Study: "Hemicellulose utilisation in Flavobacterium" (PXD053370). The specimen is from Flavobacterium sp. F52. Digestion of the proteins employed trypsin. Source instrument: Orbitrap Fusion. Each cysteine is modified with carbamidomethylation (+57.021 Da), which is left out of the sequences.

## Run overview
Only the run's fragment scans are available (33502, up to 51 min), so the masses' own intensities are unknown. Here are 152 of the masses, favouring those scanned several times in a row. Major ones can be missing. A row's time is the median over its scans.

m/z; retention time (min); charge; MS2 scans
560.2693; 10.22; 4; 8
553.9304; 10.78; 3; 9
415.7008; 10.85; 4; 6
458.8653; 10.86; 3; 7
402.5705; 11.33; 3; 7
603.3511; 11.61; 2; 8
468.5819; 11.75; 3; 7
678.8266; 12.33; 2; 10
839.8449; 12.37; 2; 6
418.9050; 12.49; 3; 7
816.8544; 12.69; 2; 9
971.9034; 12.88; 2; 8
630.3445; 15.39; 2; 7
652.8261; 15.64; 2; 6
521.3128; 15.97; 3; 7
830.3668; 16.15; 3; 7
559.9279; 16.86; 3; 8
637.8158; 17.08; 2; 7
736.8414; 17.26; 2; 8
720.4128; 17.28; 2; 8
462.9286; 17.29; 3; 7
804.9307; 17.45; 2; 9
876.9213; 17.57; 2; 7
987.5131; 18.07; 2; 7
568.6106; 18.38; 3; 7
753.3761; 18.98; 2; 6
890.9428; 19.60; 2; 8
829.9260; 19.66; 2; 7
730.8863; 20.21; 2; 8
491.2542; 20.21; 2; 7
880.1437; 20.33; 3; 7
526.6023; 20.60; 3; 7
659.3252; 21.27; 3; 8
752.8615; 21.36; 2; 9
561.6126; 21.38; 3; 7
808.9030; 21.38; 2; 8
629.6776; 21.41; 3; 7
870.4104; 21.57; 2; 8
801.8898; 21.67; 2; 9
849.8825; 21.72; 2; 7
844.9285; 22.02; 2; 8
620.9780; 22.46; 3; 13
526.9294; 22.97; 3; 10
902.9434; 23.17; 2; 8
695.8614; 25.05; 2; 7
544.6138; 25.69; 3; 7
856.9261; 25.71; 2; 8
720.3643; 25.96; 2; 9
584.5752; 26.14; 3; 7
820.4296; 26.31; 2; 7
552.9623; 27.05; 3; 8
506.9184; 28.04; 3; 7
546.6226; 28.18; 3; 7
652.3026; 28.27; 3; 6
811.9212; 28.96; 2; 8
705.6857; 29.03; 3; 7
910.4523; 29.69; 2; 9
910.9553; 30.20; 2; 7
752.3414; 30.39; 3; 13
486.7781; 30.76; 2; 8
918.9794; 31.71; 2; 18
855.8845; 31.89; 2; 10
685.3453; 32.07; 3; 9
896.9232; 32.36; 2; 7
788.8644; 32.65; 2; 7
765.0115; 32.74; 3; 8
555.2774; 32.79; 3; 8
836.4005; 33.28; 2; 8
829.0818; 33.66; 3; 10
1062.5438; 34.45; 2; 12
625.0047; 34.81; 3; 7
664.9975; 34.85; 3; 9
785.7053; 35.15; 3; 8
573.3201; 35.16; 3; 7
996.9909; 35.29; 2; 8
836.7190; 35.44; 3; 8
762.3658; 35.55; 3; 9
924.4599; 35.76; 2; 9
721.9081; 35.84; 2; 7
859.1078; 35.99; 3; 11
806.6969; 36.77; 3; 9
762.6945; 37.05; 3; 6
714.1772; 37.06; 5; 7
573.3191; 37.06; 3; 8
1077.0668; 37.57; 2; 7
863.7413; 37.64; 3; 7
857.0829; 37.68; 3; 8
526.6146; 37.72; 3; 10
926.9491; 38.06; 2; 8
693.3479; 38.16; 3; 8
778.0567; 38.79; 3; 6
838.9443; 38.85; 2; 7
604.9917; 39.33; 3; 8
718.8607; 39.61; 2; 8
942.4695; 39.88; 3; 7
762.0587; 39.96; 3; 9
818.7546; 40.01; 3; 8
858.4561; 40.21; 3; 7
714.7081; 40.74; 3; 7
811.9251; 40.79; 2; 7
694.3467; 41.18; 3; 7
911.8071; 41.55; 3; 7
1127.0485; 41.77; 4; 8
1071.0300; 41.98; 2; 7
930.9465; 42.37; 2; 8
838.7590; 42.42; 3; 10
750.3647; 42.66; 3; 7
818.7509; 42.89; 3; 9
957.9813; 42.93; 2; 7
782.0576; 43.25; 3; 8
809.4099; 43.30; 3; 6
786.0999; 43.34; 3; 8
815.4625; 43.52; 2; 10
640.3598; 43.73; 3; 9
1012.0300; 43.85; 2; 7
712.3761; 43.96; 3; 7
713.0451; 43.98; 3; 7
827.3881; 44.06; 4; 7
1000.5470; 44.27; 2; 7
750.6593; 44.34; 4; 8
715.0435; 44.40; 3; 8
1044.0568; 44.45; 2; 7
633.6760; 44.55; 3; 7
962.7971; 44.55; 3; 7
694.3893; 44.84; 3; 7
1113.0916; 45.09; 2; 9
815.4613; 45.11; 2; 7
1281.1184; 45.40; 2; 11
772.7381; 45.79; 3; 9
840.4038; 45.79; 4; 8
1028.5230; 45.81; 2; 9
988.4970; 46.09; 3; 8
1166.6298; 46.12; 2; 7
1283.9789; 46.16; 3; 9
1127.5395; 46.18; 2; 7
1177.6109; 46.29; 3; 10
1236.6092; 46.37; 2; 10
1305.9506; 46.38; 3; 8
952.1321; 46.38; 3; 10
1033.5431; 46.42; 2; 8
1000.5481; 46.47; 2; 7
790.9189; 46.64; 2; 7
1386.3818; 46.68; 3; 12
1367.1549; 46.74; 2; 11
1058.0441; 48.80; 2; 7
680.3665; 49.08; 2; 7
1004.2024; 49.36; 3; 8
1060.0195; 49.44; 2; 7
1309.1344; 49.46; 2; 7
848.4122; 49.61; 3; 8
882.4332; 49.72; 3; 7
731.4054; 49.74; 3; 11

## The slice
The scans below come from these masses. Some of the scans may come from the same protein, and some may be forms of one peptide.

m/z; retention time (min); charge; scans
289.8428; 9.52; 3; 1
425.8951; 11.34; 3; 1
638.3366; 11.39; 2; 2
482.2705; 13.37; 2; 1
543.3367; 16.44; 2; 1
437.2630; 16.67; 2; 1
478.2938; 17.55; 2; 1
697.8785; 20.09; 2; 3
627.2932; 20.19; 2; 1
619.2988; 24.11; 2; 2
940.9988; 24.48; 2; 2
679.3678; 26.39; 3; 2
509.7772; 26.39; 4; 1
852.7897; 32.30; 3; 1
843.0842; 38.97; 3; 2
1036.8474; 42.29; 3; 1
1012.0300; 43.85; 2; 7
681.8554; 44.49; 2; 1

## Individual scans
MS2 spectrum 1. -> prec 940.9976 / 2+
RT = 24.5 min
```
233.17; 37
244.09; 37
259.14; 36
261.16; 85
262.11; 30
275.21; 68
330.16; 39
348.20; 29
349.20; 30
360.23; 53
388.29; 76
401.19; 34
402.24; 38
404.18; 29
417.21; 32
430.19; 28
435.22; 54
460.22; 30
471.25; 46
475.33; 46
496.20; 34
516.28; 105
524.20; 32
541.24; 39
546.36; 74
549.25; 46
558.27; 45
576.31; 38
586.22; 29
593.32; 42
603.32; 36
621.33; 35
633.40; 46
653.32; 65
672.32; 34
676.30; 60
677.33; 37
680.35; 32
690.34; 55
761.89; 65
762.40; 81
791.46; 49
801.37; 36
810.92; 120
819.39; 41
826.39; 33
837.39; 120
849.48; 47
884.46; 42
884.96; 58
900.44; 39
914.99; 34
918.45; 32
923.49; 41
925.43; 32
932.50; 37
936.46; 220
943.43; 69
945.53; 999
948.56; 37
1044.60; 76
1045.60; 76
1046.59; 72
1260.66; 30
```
Ions assigned:
- 945.53: y10
- 936.46: b9
- 810.92: y17^2
- 837.39: b8
- 516.28: b5-18
- 261.16: b2
- 388.29: y3
- 1045.60: y11 M+1
- 1044.60: y11
- 546.36: y5
- 275.21: y2
- 884.96: y18^2 M+1
- 690.34: b7-18
- 360.23: b3
- 791.46: y8
- 475.33: y4
- 633.40: y6
- 884.46: y18^2
- 819.39: b8-18
- 932.50: prec-17^2
- 233.17: a2
- 603.32: b6-18
- 621.33: b6
- 918.45: b9-18
- 1260.66: y13
Rank 1: LFVSSSSEVPGSASASIKK 99%

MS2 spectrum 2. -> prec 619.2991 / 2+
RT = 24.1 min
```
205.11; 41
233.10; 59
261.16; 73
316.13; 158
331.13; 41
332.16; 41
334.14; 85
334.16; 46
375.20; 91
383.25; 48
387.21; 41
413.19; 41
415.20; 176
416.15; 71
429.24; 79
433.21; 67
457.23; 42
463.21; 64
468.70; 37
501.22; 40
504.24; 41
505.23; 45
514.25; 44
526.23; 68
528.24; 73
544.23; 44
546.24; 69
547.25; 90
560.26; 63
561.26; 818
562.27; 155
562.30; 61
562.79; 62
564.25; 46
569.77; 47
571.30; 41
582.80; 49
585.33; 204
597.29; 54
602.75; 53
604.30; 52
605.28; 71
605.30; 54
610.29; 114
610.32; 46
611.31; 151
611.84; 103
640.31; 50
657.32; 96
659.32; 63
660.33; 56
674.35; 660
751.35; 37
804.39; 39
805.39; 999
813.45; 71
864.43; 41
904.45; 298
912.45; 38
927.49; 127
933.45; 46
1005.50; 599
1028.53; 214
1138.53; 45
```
Ions assigned:
- 805.39: y7
- 561.26: y5
- 674.35: y6
- 1005.50: y9
- 904.45: y8
- 415.20: b4-18
- 316.13: b3-18
- 610.29: prec-18^2
- 657.32: y6-17
- 375.20: y3
- 334.14: b3
- 261.16: y2
- 546.24: b5-18
- 433.21: b4
- 659.32: b6-18
- 560.26: y10-17^2
- 233.10: b2
- 564.25: b5
- 544.23: y5-17
- 332.16: internal MTV
- 504.24: y4
Rank 1: TMTVMLGENNK 99%

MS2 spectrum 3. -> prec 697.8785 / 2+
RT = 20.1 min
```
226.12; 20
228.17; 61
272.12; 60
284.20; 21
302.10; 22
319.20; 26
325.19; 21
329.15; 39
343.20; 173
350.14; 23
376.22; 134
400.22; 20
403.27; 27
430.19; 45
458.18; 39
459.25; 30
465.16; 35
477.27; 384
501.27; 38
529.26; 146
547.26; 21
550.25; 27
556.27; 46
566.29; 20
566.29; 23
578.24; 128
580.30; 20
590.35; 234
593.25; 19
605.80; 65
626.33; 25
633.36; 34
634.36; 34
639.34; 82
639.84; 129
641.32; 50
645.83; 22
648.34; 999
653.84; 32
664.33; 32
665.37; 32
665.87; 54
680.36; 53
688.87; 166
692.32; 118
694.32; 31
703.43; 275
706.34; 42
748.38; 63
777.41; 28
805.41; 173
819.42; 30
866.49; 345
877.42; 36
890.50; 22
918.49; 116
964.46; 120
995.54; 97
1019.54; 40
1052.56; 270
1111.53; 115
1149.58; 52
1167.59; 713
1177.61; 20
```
Ions assigned:
- 648.34: y12^2
- 1167.59: y11
- 477.27: y5
- 866.49: y8
- 703.43: y7
- 1052.56: y10
- 590.35: y6
- 343.20: b3
- 805.41: b7
- 688.87: prec-18^2
- 529.26: b5
- 376.22: y4
- 639.84: y12-17^2
- 692.32: b6
- 918.49: b8
- 995.54: y9
- 639.34: y12-18^2
- 1149.58: y11-18
- 430.19: internal KDGE
- 1019.54: b9
- 501.27: b9-18^2
- 465.16: internal DGEY
- 664.33: a6
- 459.25: y5-18
- 777.41: a7
- 319.20: y3
- 302.10: internal DGE
- 325.19: b3-18
- 1177.61: b11
- 580.30: b11-18^2
- 400.22: b4
Rank 1: VKDGEYLITGTAK 99%

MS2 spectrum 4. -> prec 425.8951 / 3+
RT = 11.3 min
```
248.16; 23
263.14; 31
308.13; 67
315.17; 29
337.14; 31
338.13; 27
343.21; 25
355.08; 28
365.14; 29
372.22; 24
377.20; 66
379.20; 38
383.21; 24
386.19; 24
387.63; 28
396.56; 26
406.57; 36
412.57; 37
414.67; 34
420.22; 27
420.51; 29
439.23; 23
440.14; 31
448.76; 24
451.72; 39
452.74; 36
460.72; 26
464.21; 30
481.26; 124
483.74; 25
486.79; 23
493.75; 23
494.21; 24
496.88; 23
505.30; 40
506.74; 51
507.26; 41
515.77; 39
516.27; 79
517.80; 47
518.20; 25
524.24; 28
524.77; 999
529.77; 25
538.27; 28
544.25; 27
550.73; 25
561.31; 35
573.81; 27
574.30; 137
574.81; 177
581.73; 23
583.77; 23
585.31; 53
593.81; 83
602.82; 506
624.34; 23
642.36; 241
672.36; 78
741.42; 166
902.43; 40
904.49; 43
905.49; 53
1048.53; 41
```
Ions assigned:
- 524.77: y9^2
- 602.82: y11^2
- 642.36: y5
- 574.81: y10^2 M+1
- 741.42: y6
- 574.30: y10^2
- 481.26: y8^2
- 593.81: y11-18^2
- 308.13: internal SGY
- 377.20: y3
- 904.49: y7
- 1048.53: y9
- 505.30: y4
- 515.77: y9-18^2
- 452.74: y7^2
- 263.14: internal YV
- 315.17: b4
- 420.22: prec-17^3
- 383.21: y10^3
- 386.19: b8^2
- 624.34: y5-18
Rank 1: AGVSGYVHKTEK 99%
Source protein: Transcriptional regulator (BB050_00821, A0A1G5KC42, Flavobacterium anhuiense)

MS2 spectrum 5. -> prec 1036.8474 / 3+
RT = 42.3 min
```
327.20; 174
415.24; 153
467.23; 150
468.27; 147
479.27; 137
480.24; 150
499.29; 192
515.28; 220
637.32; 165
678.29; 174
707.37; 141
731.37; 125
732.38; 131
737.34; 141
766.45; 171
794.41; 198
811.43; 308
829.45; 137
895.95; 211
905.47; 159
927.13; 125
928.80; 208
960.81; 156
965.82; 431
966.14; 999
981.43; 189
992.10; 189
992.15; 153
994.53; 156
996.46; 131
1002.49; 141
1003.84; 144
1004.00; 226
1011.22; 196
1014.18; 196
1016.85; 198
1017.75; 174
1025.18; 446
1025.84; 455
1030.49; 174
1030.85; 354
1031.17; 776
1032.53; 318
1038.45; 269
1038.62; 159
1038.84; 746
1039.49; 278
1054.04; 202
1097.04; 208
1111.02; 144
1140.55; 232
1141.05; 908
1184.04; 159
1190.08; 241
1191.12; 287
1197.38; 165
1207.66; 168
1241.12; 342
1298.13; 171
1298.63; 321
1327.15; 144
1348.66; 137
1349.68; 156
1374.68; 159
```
Ions assigned:
- 1031.17: prec-17^3
- 1030.85: prec-18^3
- 811.43: b8-18
- 1190.08: y22^2
- 1140.55: y21^2
- 515.28: b5
- 1097.04: y20^2
- 327.20: b3
- 829.45: b8
Rank 1: VNLSTNTVSSTLDFTGITHPGFLDIEDSK 60%

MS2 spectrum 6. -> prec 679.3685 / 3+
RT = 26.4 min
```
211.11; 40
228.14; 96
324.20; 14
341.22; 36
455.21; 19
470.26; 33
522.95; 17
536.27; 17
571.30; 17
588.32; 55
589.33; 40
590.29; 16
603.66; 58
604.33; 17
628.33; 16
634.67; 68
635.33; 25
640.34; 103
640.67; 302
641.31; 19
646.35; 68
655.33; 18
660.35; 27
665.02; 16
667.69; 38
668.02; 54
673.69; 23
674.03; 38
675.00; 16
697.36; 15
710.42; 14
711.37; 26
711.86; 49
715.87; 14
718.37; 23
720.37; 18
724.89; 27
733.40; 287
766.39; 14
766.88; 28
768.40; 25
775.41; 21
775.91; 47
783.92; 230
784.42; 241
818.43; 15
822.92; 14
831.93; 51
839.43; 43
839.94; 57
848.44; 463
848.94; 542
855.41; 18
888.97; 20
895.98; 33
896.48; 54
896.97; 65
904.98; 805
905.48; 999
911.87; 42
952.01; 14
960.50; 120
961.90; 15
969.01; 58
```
Ions assigned:
- 905.48: y15^2 M+1
- 904.98: y15^2
- 848.94: y14^2 M+1
- 848.44: y14^2
- 733.40: y12^2
- 784.42: y13^2 M+1
- 783.92: y13^2
- 960.50: y16-17^2
- 228.14: b2
- 646.35: y16^3
- 969.01: y16^2
- 603.66: y15^3
- 839.94: y14-17^2
- 896.48: y15-17^2
- 839.43: y14-18^2
- 589.33: y5
- 211.11: b2-17
- 674.03: prec-17^3 M+1
- 341.22: b3
- 470.26: b4
- 895.98: y15-18^2
- 724.89: y12-17^2
- 673.69: prec-17^3
- 718.37: y6
- 775.41: y13-17^2
- 571.30: b5
- 628.33: y10^2
- 324.20: b3-17
- 715.87: b12-17^2
Rank 1: VQIETPIRPFHESNLQK 99%

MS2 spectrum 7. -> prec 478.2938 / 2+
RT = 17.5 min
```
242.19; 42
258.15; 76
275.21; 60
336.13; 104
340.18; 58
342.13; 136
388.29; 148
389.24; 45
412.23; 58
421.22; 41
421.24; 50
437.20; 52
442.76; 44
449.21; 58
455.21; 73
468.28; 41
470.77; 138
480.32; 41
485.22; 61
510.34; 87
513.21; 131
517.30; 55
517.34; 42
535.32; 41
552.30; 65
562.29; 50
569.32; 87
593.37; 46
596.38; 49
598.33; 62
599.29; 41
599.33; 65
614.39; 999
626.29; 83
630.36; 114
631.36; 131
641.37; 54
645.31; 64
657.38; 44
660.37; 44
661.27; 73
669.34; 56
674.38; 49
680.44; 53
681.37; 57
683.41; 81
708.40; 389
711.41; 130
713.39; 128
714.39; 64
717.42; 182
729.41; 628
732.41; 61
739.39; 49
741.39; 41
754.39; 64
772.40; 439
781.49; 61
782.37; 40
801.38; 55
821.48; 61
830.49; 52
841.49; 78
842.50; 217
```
Ions assigned:
- 614.39: y5
- 729.41: y6
- 842.50: y7
- 388.29: y3
- 342.13: internal DPE
- 711.41: y6-18
- 455.21: internal LDPE
- 275.21: y2
- 340.18: internal PEL
- 681.37: b6
- 421.24: b4-18
- 596.38: y5-18
- 517.34: y4
- 468.28: internal PELK
Rank 1: LLDPELKK 98%
Source protein: 1,4-dihydroxy-2-naphthoate octaprenyltransferase (menA, A0ABY0LMV2, Flavobacterium anhuiense)

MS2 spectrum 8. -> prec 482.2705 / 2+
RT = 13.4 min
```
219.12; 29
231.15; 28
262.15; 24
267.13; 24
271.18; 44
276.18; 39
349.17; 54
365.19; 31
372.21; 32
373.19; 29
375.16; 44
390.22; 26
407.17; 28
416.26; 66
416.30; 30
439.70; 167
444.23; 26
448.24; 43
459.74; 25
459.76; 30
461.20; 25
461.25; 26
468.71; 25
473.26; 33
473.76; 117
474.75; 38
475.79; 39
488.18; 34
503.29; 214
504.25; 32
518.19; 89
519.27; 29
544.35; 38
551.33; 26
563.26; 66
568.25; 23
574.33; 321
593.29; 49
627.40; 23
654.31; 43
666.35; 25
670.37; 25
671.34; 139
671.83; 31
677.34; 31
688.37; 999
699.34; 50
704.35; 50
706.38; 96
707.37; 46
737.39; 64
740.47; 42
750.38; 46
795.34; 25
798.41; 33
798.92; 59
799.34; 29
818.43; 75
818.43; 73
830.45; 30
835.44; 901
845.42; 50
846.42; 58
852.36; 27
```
Ions assigned:
- 688.37: y7
- 835.44: y8
- 574.33: y6
- 503.29: y5
- 671.34: y7-17
- 473.76: prec-17^2
- 416.26: y4
- 271.18: y2-17
- 473.26: prec-18^2
- 373.19: b3-17
- 461.25: b4
- 390.22: b3
- 444.23: b4-17
- 670.37: y7-18
Rank 1: KFNASGAIR 99%
Source protein: Calcineurin-like phosphoesterase (SAMN02927916_2954, A0ABY0LV87, Flavobacterium anhuiense)

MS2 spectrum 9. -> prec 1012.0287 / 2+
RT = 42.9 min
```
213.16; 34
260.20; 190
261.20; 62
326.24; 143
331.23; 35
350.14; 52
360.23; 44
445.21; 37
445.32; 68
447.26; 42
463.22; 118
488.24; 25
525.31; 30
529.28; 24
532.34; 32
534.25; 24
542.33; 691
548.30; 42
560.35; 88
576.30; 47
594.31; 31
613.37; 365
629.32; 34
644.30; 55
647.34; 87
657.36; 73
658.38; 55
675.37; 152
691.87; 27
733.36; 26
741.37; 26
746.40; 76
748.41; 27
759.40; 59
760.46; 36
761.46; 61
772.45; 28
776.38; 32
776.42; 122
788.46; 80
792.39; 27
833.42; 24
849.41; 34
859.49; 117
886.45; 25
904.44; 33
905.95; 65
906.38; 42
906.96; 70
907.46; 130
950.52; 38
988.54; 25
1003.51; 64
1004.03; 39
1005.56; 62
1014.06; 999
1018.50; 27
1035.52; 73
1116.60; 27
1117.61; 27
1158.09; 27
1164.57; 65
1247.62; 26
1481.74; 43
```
Ions assigned:
- 542.33: y5
- 613.37: y6
- 260.20: y2
- 675.37: b6
- 326.24: b3
- 907.46: y8
- 776.42: y7
- 463.22: internal IFSD
- 859.49: b8
- 560.35: b5
- 788.46: b7
- 657.36: b6-18
- 1035.52: y9
- 1164.57: y10
- 905.95: y16^2
- 1003.51: prec-17^2
- 759.40: y7-17
- 360.23: internal VIF
- 1481.74: b13
- 447.26: internal VIFS
- 760.46: a7
- 331.23: y3
- 213.16: b2
- 849.41: y15^2
- 1116.60: b10
- 1117.61: b10 M+1
- 1018.50: y9-17
- 1247.62: b11
- 988.54: b9
Rank 1: IVIFSDLAEQMYAPNAIK 99%
Source protein: Transcriptional regulator (BB050_00821, A0A1G5KC42, Flavobacterium anhuiense)

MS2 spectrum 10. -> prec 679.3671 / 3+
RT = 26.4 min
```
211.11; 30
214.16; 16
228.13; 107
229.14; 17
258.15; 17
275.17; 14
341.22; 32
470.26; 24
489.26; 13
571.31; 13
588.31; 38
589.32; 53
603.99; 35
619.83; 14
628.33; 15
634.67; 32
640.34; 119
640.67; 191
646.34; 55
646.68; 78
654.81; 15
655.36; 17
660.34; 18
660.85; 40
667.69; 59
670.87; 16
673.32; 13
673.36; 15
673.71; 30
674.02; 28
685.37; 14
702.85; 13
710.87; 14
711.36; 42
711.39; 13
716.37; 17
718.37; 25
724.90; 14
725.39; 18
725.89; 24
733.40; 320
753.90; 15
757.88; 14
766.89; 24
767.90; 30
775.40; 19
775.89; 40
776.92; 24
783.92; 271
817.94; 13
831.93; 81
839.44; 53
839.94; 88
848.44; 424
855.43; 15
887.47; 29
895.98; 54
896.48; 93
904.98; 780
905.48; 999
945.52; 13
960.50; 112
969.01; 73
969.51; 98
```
Same precursor as scan 6 and at about the same time. Recurring here: that scan's y6, y10^2, y12^2, y13^2, y14^2, y15^2, y16^2 and y16^3.
Ions assigned:
- 905.48: y15^2 M+1
- 904.98: y15^2
- 848.44: y14^2
- 733.40: y12^2
- 783.92: y13^2
- 960.50: y16-17^2
- 228.13: b2
- 969.51: y16^2 M+1
- 896.48: y15-17^2
- 839.94: y14-17^2
- 646.68: y16^3 M+1
- 969.01: y16^2
- 646.34: y16^3
- 895.98: y15-18^2
- 839.44: y14-18^2
- 589.32: y5
- 341.22: b3
- 767.90: b13^2
- 718.37: y6
- 470.26: b4
- 628.33: y10^2
- 673.36: prec-18^3
- 855.43: y7
- 275.17: y2
- 571.31: b5
Rank 1: VQIETPIRPFHESNLQK 99%

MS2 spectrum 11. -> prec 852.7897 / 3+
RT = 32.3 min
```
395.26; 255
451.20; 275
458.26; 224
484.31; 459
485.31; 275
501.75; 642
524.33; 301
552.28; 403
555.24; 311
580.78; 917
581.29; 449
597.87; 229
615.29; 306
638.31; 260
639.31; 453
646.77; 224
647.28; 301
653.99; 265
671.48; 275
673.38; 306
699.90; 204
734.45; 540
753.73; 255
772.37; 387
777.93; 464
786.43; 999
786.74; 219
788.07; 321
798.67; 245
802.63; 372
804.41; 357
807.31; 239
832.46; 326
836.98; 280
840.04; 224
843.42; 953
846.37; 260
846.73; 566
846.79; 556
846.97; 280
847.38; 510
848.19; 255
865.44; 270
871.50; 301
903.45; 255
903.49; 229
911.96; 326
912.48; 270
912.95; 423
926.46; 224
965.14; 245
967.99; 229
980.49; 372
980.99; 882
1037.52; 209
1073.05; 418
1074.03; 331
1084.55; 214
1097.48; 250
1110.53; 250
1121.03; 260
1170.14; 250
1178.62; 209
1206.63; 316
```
Ions assigned:
- 843.42: y16^2
- 580.78: y11^2
- 501.75: y9^2
- 846.79: prec-18^3
- 734.45: b7
- 777.93: b15^2
- 484.31: b5
- 552.28: y10^2
- 980.49: y18^2
- 911.96: y17^2
- 871.50: b8
- 865.44: y8
- 638.31: y12^2
- 903.45: y17-17^2
- 597.87: b11^2
- 903.49: b18^2
- 458.26: y4-18
- 1084.55: b21^2
- 1178.62: y22^2
Rank 1: TVVLAIHHPLLSN(+0.98)GTHGGQFSLEK 95%
Source protein: Calcineurin-like phosphoesterase (SAMN02927916_2954, A0ABY0LV87, Flavobacterium anhuiense)

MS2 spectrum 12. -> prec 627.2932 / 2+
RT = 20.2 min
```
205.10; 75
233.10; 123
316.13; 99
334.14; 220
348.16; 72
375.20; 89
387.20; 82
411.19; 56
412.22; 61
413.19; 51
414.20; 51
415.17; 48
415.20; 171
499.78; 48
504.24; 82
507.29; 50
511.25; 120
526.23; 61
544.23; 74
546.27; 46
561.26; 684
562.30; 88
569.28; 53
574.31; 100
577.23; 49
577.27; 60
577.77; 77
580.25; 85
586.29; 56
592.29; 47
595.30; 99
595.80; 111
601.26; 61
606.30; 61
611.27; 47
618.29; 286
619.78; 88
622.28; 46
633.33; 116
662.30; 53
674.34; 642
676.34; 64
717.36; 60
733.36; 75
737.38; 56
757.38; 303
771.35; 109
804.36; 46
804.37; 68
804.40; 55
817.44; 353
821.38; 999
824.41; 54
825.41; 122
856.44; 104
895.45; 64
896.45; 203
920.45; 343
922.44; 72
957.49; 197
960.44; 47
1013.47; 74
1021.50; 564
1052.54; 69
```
Relative to scan 2, this peptide measures about 15.99 Da heavier. Recurring here: that scan's b2, b3, y3, y4, y5 and y6. Shifted by that mass: that scan's b5 to 580.25, y7 to 821.38, y8 to 920.45, y9 to 1021.50.
Ions assigned:
- 821.38: y7
- 561.26: y5
- 674.34: y6
- 1021.50: y9
- 920.45: y8
- 757.38: y7-64
- 618.29: prec-18^2
- 334.14: b3
- 957.49: y9-64
- 415.20: b4-18
- 233.10: b2
- 511.25: y9^2
- 595.80: prec-64^2 M+1
- 316.13: b3-18
- 595.30: prec-64^2
- 375.20: y3
- 580.25: b5
- 504.24: y4
- 205.10: a2
- 544.23: y5-17
- 348.16: internal TVM(+15.99)
- 411.19: y7^2
- 414.20: internal LGEN
- 804.36: y7-17
Rank 1: TMTVM(+15.99)LGENNK 99%

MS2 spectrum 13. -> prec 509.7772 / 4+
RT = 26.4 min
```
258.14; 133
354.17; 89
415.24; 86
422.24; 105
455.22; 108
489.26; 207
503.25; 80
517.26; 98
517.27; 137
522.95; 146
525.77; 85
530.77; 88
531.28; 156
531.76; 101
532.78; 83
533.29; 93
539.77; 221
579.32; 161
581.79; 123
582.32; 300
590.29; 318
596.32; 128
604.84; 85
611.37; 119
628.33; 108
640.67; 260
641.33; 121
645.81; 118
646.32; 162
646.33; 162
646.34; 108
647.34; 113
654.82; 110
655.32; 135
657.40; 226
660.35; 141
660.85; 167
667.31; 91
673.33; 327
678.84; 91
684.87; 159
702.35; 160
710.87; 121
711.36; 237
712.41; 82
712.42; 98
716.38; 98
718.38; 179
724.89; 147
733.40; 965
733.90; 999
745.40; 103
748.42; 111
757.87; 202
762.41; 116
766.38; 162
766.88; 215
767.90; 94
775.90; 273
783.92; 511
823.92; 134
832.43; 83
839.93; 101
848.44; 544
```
The same neutral mass as scan 10, at another charge and at about the same time. The peaks in common include scan 10's b13^2, y6, y10^2, y12^2, y13^2, y14^2 and y16^3.
Ions assigned:
- 733.90: y12^2 M+1
- 733.40: y12^2
- 848.44: y14^2
- 783.92: y13^2
- 489.26: y12^3
- 718.38: y6
- 684.87: y11^2
- 724.89: y12-17^2
- 522.95: y13^3
- 258.14: y2-17
- 748.42: internal PIRPFH
- 628.33: y10^2
- 646.34: y16^3
- 839.93: y14-17^2
- 767.90: b13^2
Rank 1: VQIETPIRPFHESNLQK 99%

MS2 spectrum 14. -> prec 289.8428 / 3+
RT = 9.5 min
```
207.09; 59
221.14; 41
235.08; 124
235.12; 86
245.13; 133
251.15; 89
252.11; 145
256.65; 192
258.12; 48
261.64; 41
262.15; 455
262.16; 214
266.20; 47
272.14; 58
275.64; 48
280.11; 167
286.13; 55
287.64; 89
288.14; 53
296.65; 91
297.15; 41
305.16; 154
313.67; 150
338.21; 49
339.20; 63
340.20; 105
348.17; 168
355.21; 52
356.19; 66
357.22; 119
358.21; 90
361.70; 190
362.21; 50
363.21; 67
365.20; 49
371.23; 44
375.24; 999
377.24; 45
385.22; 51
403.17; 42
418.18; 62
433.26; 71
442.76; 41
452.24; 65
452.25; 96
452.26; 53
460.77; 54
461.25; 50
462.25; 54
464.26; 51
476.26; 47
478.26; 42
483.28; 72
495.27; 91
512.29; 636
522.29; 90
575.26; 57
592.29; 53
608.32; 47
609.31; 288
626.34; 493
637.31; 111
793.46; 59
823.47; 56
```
Ions assigned:
- 375.24: y3
- 512.29: y4
- 626.34: y5
- 262.15: y2
- 609.31: y5-17
- 256.65: y4^2
- 361.70: y6-17^2
- 305.16: y5-17^2
- 313.67: y5^2
- 252.11: internal NH
- 245.13: y2-17
- 357.22: y3-18
- 495.27: y4-17
- 358.21: y3-17
- 251.15: internal HL
- 339.20: b3-17
- 338.21: b6-18^2
- 476.26: b4-17
- 608.32: y5-18
Rank 1: KINHLSR 98%

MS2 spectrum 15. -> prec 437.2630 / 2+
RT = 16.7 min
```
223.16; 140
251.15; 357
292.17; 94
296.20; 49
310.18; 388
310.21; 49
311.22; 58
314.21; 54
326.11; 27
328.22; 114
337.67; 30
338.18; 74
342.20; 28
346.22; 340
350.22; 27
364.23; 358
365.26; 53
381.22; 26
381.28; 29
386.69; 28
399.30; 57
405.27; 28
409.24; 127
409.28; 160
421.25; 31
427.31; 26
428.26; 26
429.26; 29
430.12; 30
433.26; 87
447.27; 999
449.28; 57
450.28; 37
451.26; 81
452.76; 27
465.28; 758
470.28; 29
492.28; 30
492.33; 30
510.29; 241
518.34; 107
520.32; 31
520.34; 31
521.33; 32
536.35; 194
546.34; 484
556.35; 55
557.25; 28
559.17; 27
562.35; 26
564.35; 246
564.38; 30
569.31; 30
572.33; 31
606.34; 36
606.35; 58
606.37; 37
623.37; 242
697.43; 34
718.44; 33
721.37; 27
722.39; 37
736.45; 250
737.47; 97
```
Ions assigned:
- 447.27: b4-18
- 465.28: b4
- 546.34: b5-18
- 310.18: y2
- 364.23: b3
- 251.15: b2
- 346.22: b3-18
- 736.45: y6
- 564.35: b5
- 623.37: y5
- 510.29: y4
- 536.35: a5
- 409.24: y3
- 328.22: internal LIT
- 606.35: y5-17
- 310.21: internal LIT-18
- 718.44: y6-18
- 492.28: y4-18
Rank 1: HLITVYK 99%
Source protein: 1,4-dihydroxy-2-naphthoate octaprenyltransferase (menA, A0ABY0LMV2, Flavobacterium anhuiense)

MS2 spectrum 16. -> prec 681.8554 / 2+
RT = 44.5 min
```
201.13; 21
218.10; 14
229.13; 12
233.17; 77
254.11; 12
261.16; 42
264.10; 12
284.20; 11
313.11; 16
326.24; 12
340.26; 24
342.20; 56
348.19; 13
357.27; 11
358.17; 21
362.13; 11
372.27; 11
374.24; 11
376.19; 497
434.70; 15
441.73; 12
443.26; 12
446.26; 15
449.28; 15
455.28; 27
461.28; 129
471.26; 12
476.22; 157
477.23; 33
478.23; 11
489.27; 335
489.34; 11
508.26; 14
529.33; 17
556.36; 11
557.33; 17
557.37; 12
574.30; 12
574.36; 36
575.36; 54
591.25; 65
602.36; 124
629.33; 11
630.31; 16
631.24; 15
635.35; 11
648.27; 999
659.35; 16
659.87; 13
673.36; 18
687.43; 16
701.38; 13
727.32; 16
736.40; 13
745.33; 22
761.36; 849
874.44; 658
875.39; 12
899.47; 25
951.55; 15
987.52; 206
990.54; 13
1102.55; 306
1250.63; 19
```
Ions assigned:
- 648.27: y5
- 761.36: y6
- 874.44: y7
- 376.19: b3
- 489.27: b4
- 1102.55: y9
- 987.52: y8
- 476.22: y3
- 461.28: a4
- 602.36: b5
- 233.17: a2
- 591.25: y4
- 342.20: internal DIL
- 574.36: a5
- 455.28: internal DILI
- 340.26: internal ILI
- 358.17: b3-18
- 631.24: y5-17
- 348.19: a3
- 471.26: b4-18
- 284.20: internal LIG
Rank 1: LFDILIGDWDR 75%; alternatively LFDILLGDWDR 25%
The sequence fits with Ile and with Leu.
Source protein: Calcineurin-like phosphoesterase (SAMN02927916_2954, A0ABY0LV87, Flavobacterium anhuiense)

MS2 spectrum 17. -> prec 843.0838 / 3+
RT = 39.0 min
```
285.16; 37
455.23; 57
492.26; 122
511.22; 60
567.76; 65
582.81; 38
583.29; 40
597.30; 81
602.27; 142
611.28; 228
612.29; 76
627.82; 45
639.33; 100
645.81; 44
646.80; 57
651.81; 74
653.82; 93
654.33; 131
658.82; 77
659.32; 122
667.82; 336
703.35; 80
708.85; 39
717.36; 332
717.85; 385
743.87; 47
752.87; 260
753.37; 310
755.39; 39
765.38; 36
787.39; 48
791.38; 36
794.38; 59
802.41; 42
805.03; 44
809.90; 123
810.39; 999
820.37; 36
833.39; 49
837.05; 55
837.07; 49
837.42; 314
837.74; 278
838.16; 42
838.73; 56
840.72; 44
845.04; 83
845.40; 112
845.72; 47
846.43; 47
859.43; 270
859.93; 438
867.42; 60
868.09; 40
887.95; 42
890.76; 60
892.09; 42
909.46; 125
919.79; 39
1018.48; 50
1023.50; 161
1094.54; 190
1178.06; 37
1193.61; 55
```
Ions assigned:
- 810.39: y7
- 859.93: b15^2 M+1
- 717.85: b12^2 M+1
- 667.82: b11^2
- 717.36: b12^2
- 753.37: y6
- 859.43: b15^2
- 752.87: b13^2
- 611.28: b10^2
- 1094.54: y10
- 1023.50: y9
- 602.27: b10-18^2
- 909.46: y8
- 809.90: b14^2
- 659.32: b11-18^2 M+1
- 492.26: y4
- 639.33: y5
- 597.30: y11^2
- 658.82: b11-18^2
- 567.76: b9^2
- 511.22: b8^2
- 1193.61: y11
- 1018.48: b18^2
- 743.87: b13-18^2
- 285.16: internal VAN
Rank 1: SYFKDHDQISIVANVGNFSMVR 99%
Source protein: Transcriptional regulator (BB050_00821, A0A1G5KC42, Flavobacterium anhuiense)

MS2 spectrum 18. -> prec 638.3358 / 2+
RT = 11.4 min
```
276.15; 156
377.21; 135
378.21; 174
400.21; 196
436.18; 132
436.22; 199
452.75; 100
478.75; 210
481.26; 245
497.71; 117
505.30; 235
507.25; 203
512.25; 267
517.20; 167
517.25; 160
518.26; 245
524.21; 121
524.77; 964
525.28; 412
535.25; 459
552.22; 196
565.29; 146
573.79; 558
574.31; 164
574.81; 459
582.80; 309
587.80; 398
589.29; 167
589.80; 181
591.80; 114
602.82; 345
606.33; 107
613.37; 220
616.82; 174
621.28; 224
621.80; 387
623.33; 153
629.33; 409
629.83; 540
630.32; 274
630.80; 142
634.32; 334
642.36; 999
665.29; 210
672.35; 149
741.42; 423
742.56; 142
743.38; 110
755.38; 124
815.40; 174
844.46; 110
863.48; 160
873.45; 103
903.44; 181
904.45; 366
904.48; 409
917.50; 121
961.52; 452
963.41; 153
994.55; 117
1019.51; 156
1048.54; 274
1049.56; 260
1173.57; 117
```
The same neutral mass as scan 4, at another charge and at about the same time. The peaks in common include scan 4's y6, y7, y7^2, y8^2, y9, y9^2, y10^2 and y11^2.
Ions assigned:
- 642.36: y5
- 524.77: y9^2
- 629.83: prec-17^2
- 535.25: b6
- 961.52: y8
- 741.42: y6
- 629.33: prec-18^2
- 904.48: y7
- 602.82: y11^2
- 634.32: b7
- 1048.54: y9
- 481.26: y8^2
- 505.30: y4
- 507.25: a6
- 574.31: y10^2
- 276.15: y2
- 565.29: b11^2
- 377.21: y3
- 606.33: a7
- 452.75: y7^2
Rank 1: AGVSGYVHKTEK 99%
Source protein: Transcriptional regulator (BB050_00821, A0A1G5KC42, Flavobacterium anhuiense)

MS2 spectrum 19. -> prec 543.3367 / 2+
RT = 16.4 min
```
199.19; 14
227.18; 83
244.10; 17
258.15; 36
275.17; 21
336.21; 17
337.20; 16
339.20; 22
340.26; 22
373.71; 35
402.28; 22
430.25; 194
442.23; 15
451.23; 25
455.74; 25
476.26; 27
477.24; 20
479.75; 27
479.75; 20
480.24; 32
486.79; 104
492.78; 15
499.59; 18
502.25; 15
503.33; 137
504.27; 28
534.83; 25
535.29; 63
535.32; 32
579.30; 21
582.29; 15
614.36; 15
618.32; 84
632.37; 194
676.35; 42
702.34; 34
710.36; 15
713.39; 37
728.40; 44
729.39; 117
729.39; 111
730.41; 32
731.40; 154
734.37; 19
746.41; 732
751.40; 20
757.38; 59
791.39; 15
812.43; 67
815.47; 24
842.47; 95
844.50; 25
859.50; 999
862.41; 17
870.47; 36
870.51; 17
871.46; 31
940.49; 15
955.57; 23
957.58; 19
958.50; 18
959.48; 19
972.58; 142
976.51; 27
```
Ions assigned:
- 859.50: y7
- 746.41: y6
- 632.37: y5
- 430.25: y7^2
- 972.58: y8
- 503.33: y4
- 729.39: y6-17
- 486.79: y8^2
- 842.47: y7-17
- 227.18: b2
- 728.40: y6-18
- 373.71: y6^2
- 340.26: b3
- 402.28: y3
- 614.36: y5-18
Rank 1: IIINETVRK 99%
Source protein: Transcriptional regulator (BB050_00821, A0A1G5KC42, Flavobacterium anhuiense)

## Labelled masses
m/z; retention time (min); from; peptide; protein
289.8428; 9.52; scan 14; KINHLSR; -
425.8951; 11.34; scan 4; AGVSGYVHKTEK; Transcriptional regulator (A0A1G5KC42)
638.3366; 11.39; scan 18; AGVSGYVHKTEK; Transcriptional regulator (A0A1G5KC42)
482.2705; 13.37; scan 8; KFNASGAIR; Calcineurin-like phosphoesterase (A0ABY0LV87)
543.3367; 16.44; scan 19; IIINETVRK; Transcriptional regulator (A0A1G5KC42)
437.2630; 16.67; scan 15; HLITVYK; menA
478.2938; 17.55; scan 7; LLDPELKK; menA
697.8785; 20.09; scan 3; VKDGEYLITGTAK; -
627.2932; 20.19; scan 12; TMTVM(+15.99)LGENNK; -
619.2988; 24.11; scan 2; TMTVMLGENNK; -
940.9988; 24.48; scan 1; LFVSSSSEVPGSASASIKK; -
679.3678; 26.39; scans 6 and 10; VQIETPIRPFHESNLQK; -
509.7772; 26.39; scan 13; VQIETPIRPFHESNLQK; -
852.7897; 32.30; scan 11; TVVLAIHHPLLSN(+0.98)GTHGGQFSLEK; Calcineurin-like phosphoesterase (A0ABY0LV87)
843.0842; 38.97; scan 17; SYFKDHDQISIVANVGNFSMVR; Transcriptional regulator (A0A1G5KC42)
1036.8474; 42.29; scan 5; VNLSTNTVSSTLDFTGITHPGFLDIEDSK (uncertain); -
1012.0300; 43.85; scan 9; IVIFSDLAEQMYAPNAIK; Transcriptional regulator (A0A1G5KC42)
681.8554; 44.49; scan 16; LFDILIGDWDR (I or L uncertain); Calcineurin-like phosphoesterase (A0ABY0LV87)

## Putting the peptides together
- Scans 4, 9, 17, 18 and 19: 4 peptides of Transcriptional regulator (BB050_00821, A0A1G5KC42, Flavobacterium anhuiense). These scans cover residues 19-40, 78-107 and 123-131 of its 209 residues.
- Scans 7 and 15: 2 peptides of 1,4-dihydroxy-2-naphthoate octaprenyltransferase (menA, A0ABY0LMV2, Flavobacterium anhuiense). These scans cover residues 269-275 and 281-288 of its 320 residues.
- Scans 8, 11 and 16: 3 peptides of Calcineurin-like phosphoesterase (SAMN02927916_2954, A0ABY0LV87, Flavobacterium anhuiense). These scans cover residues 231-254, 614-624 and 1004-1012 of its 1243 residues.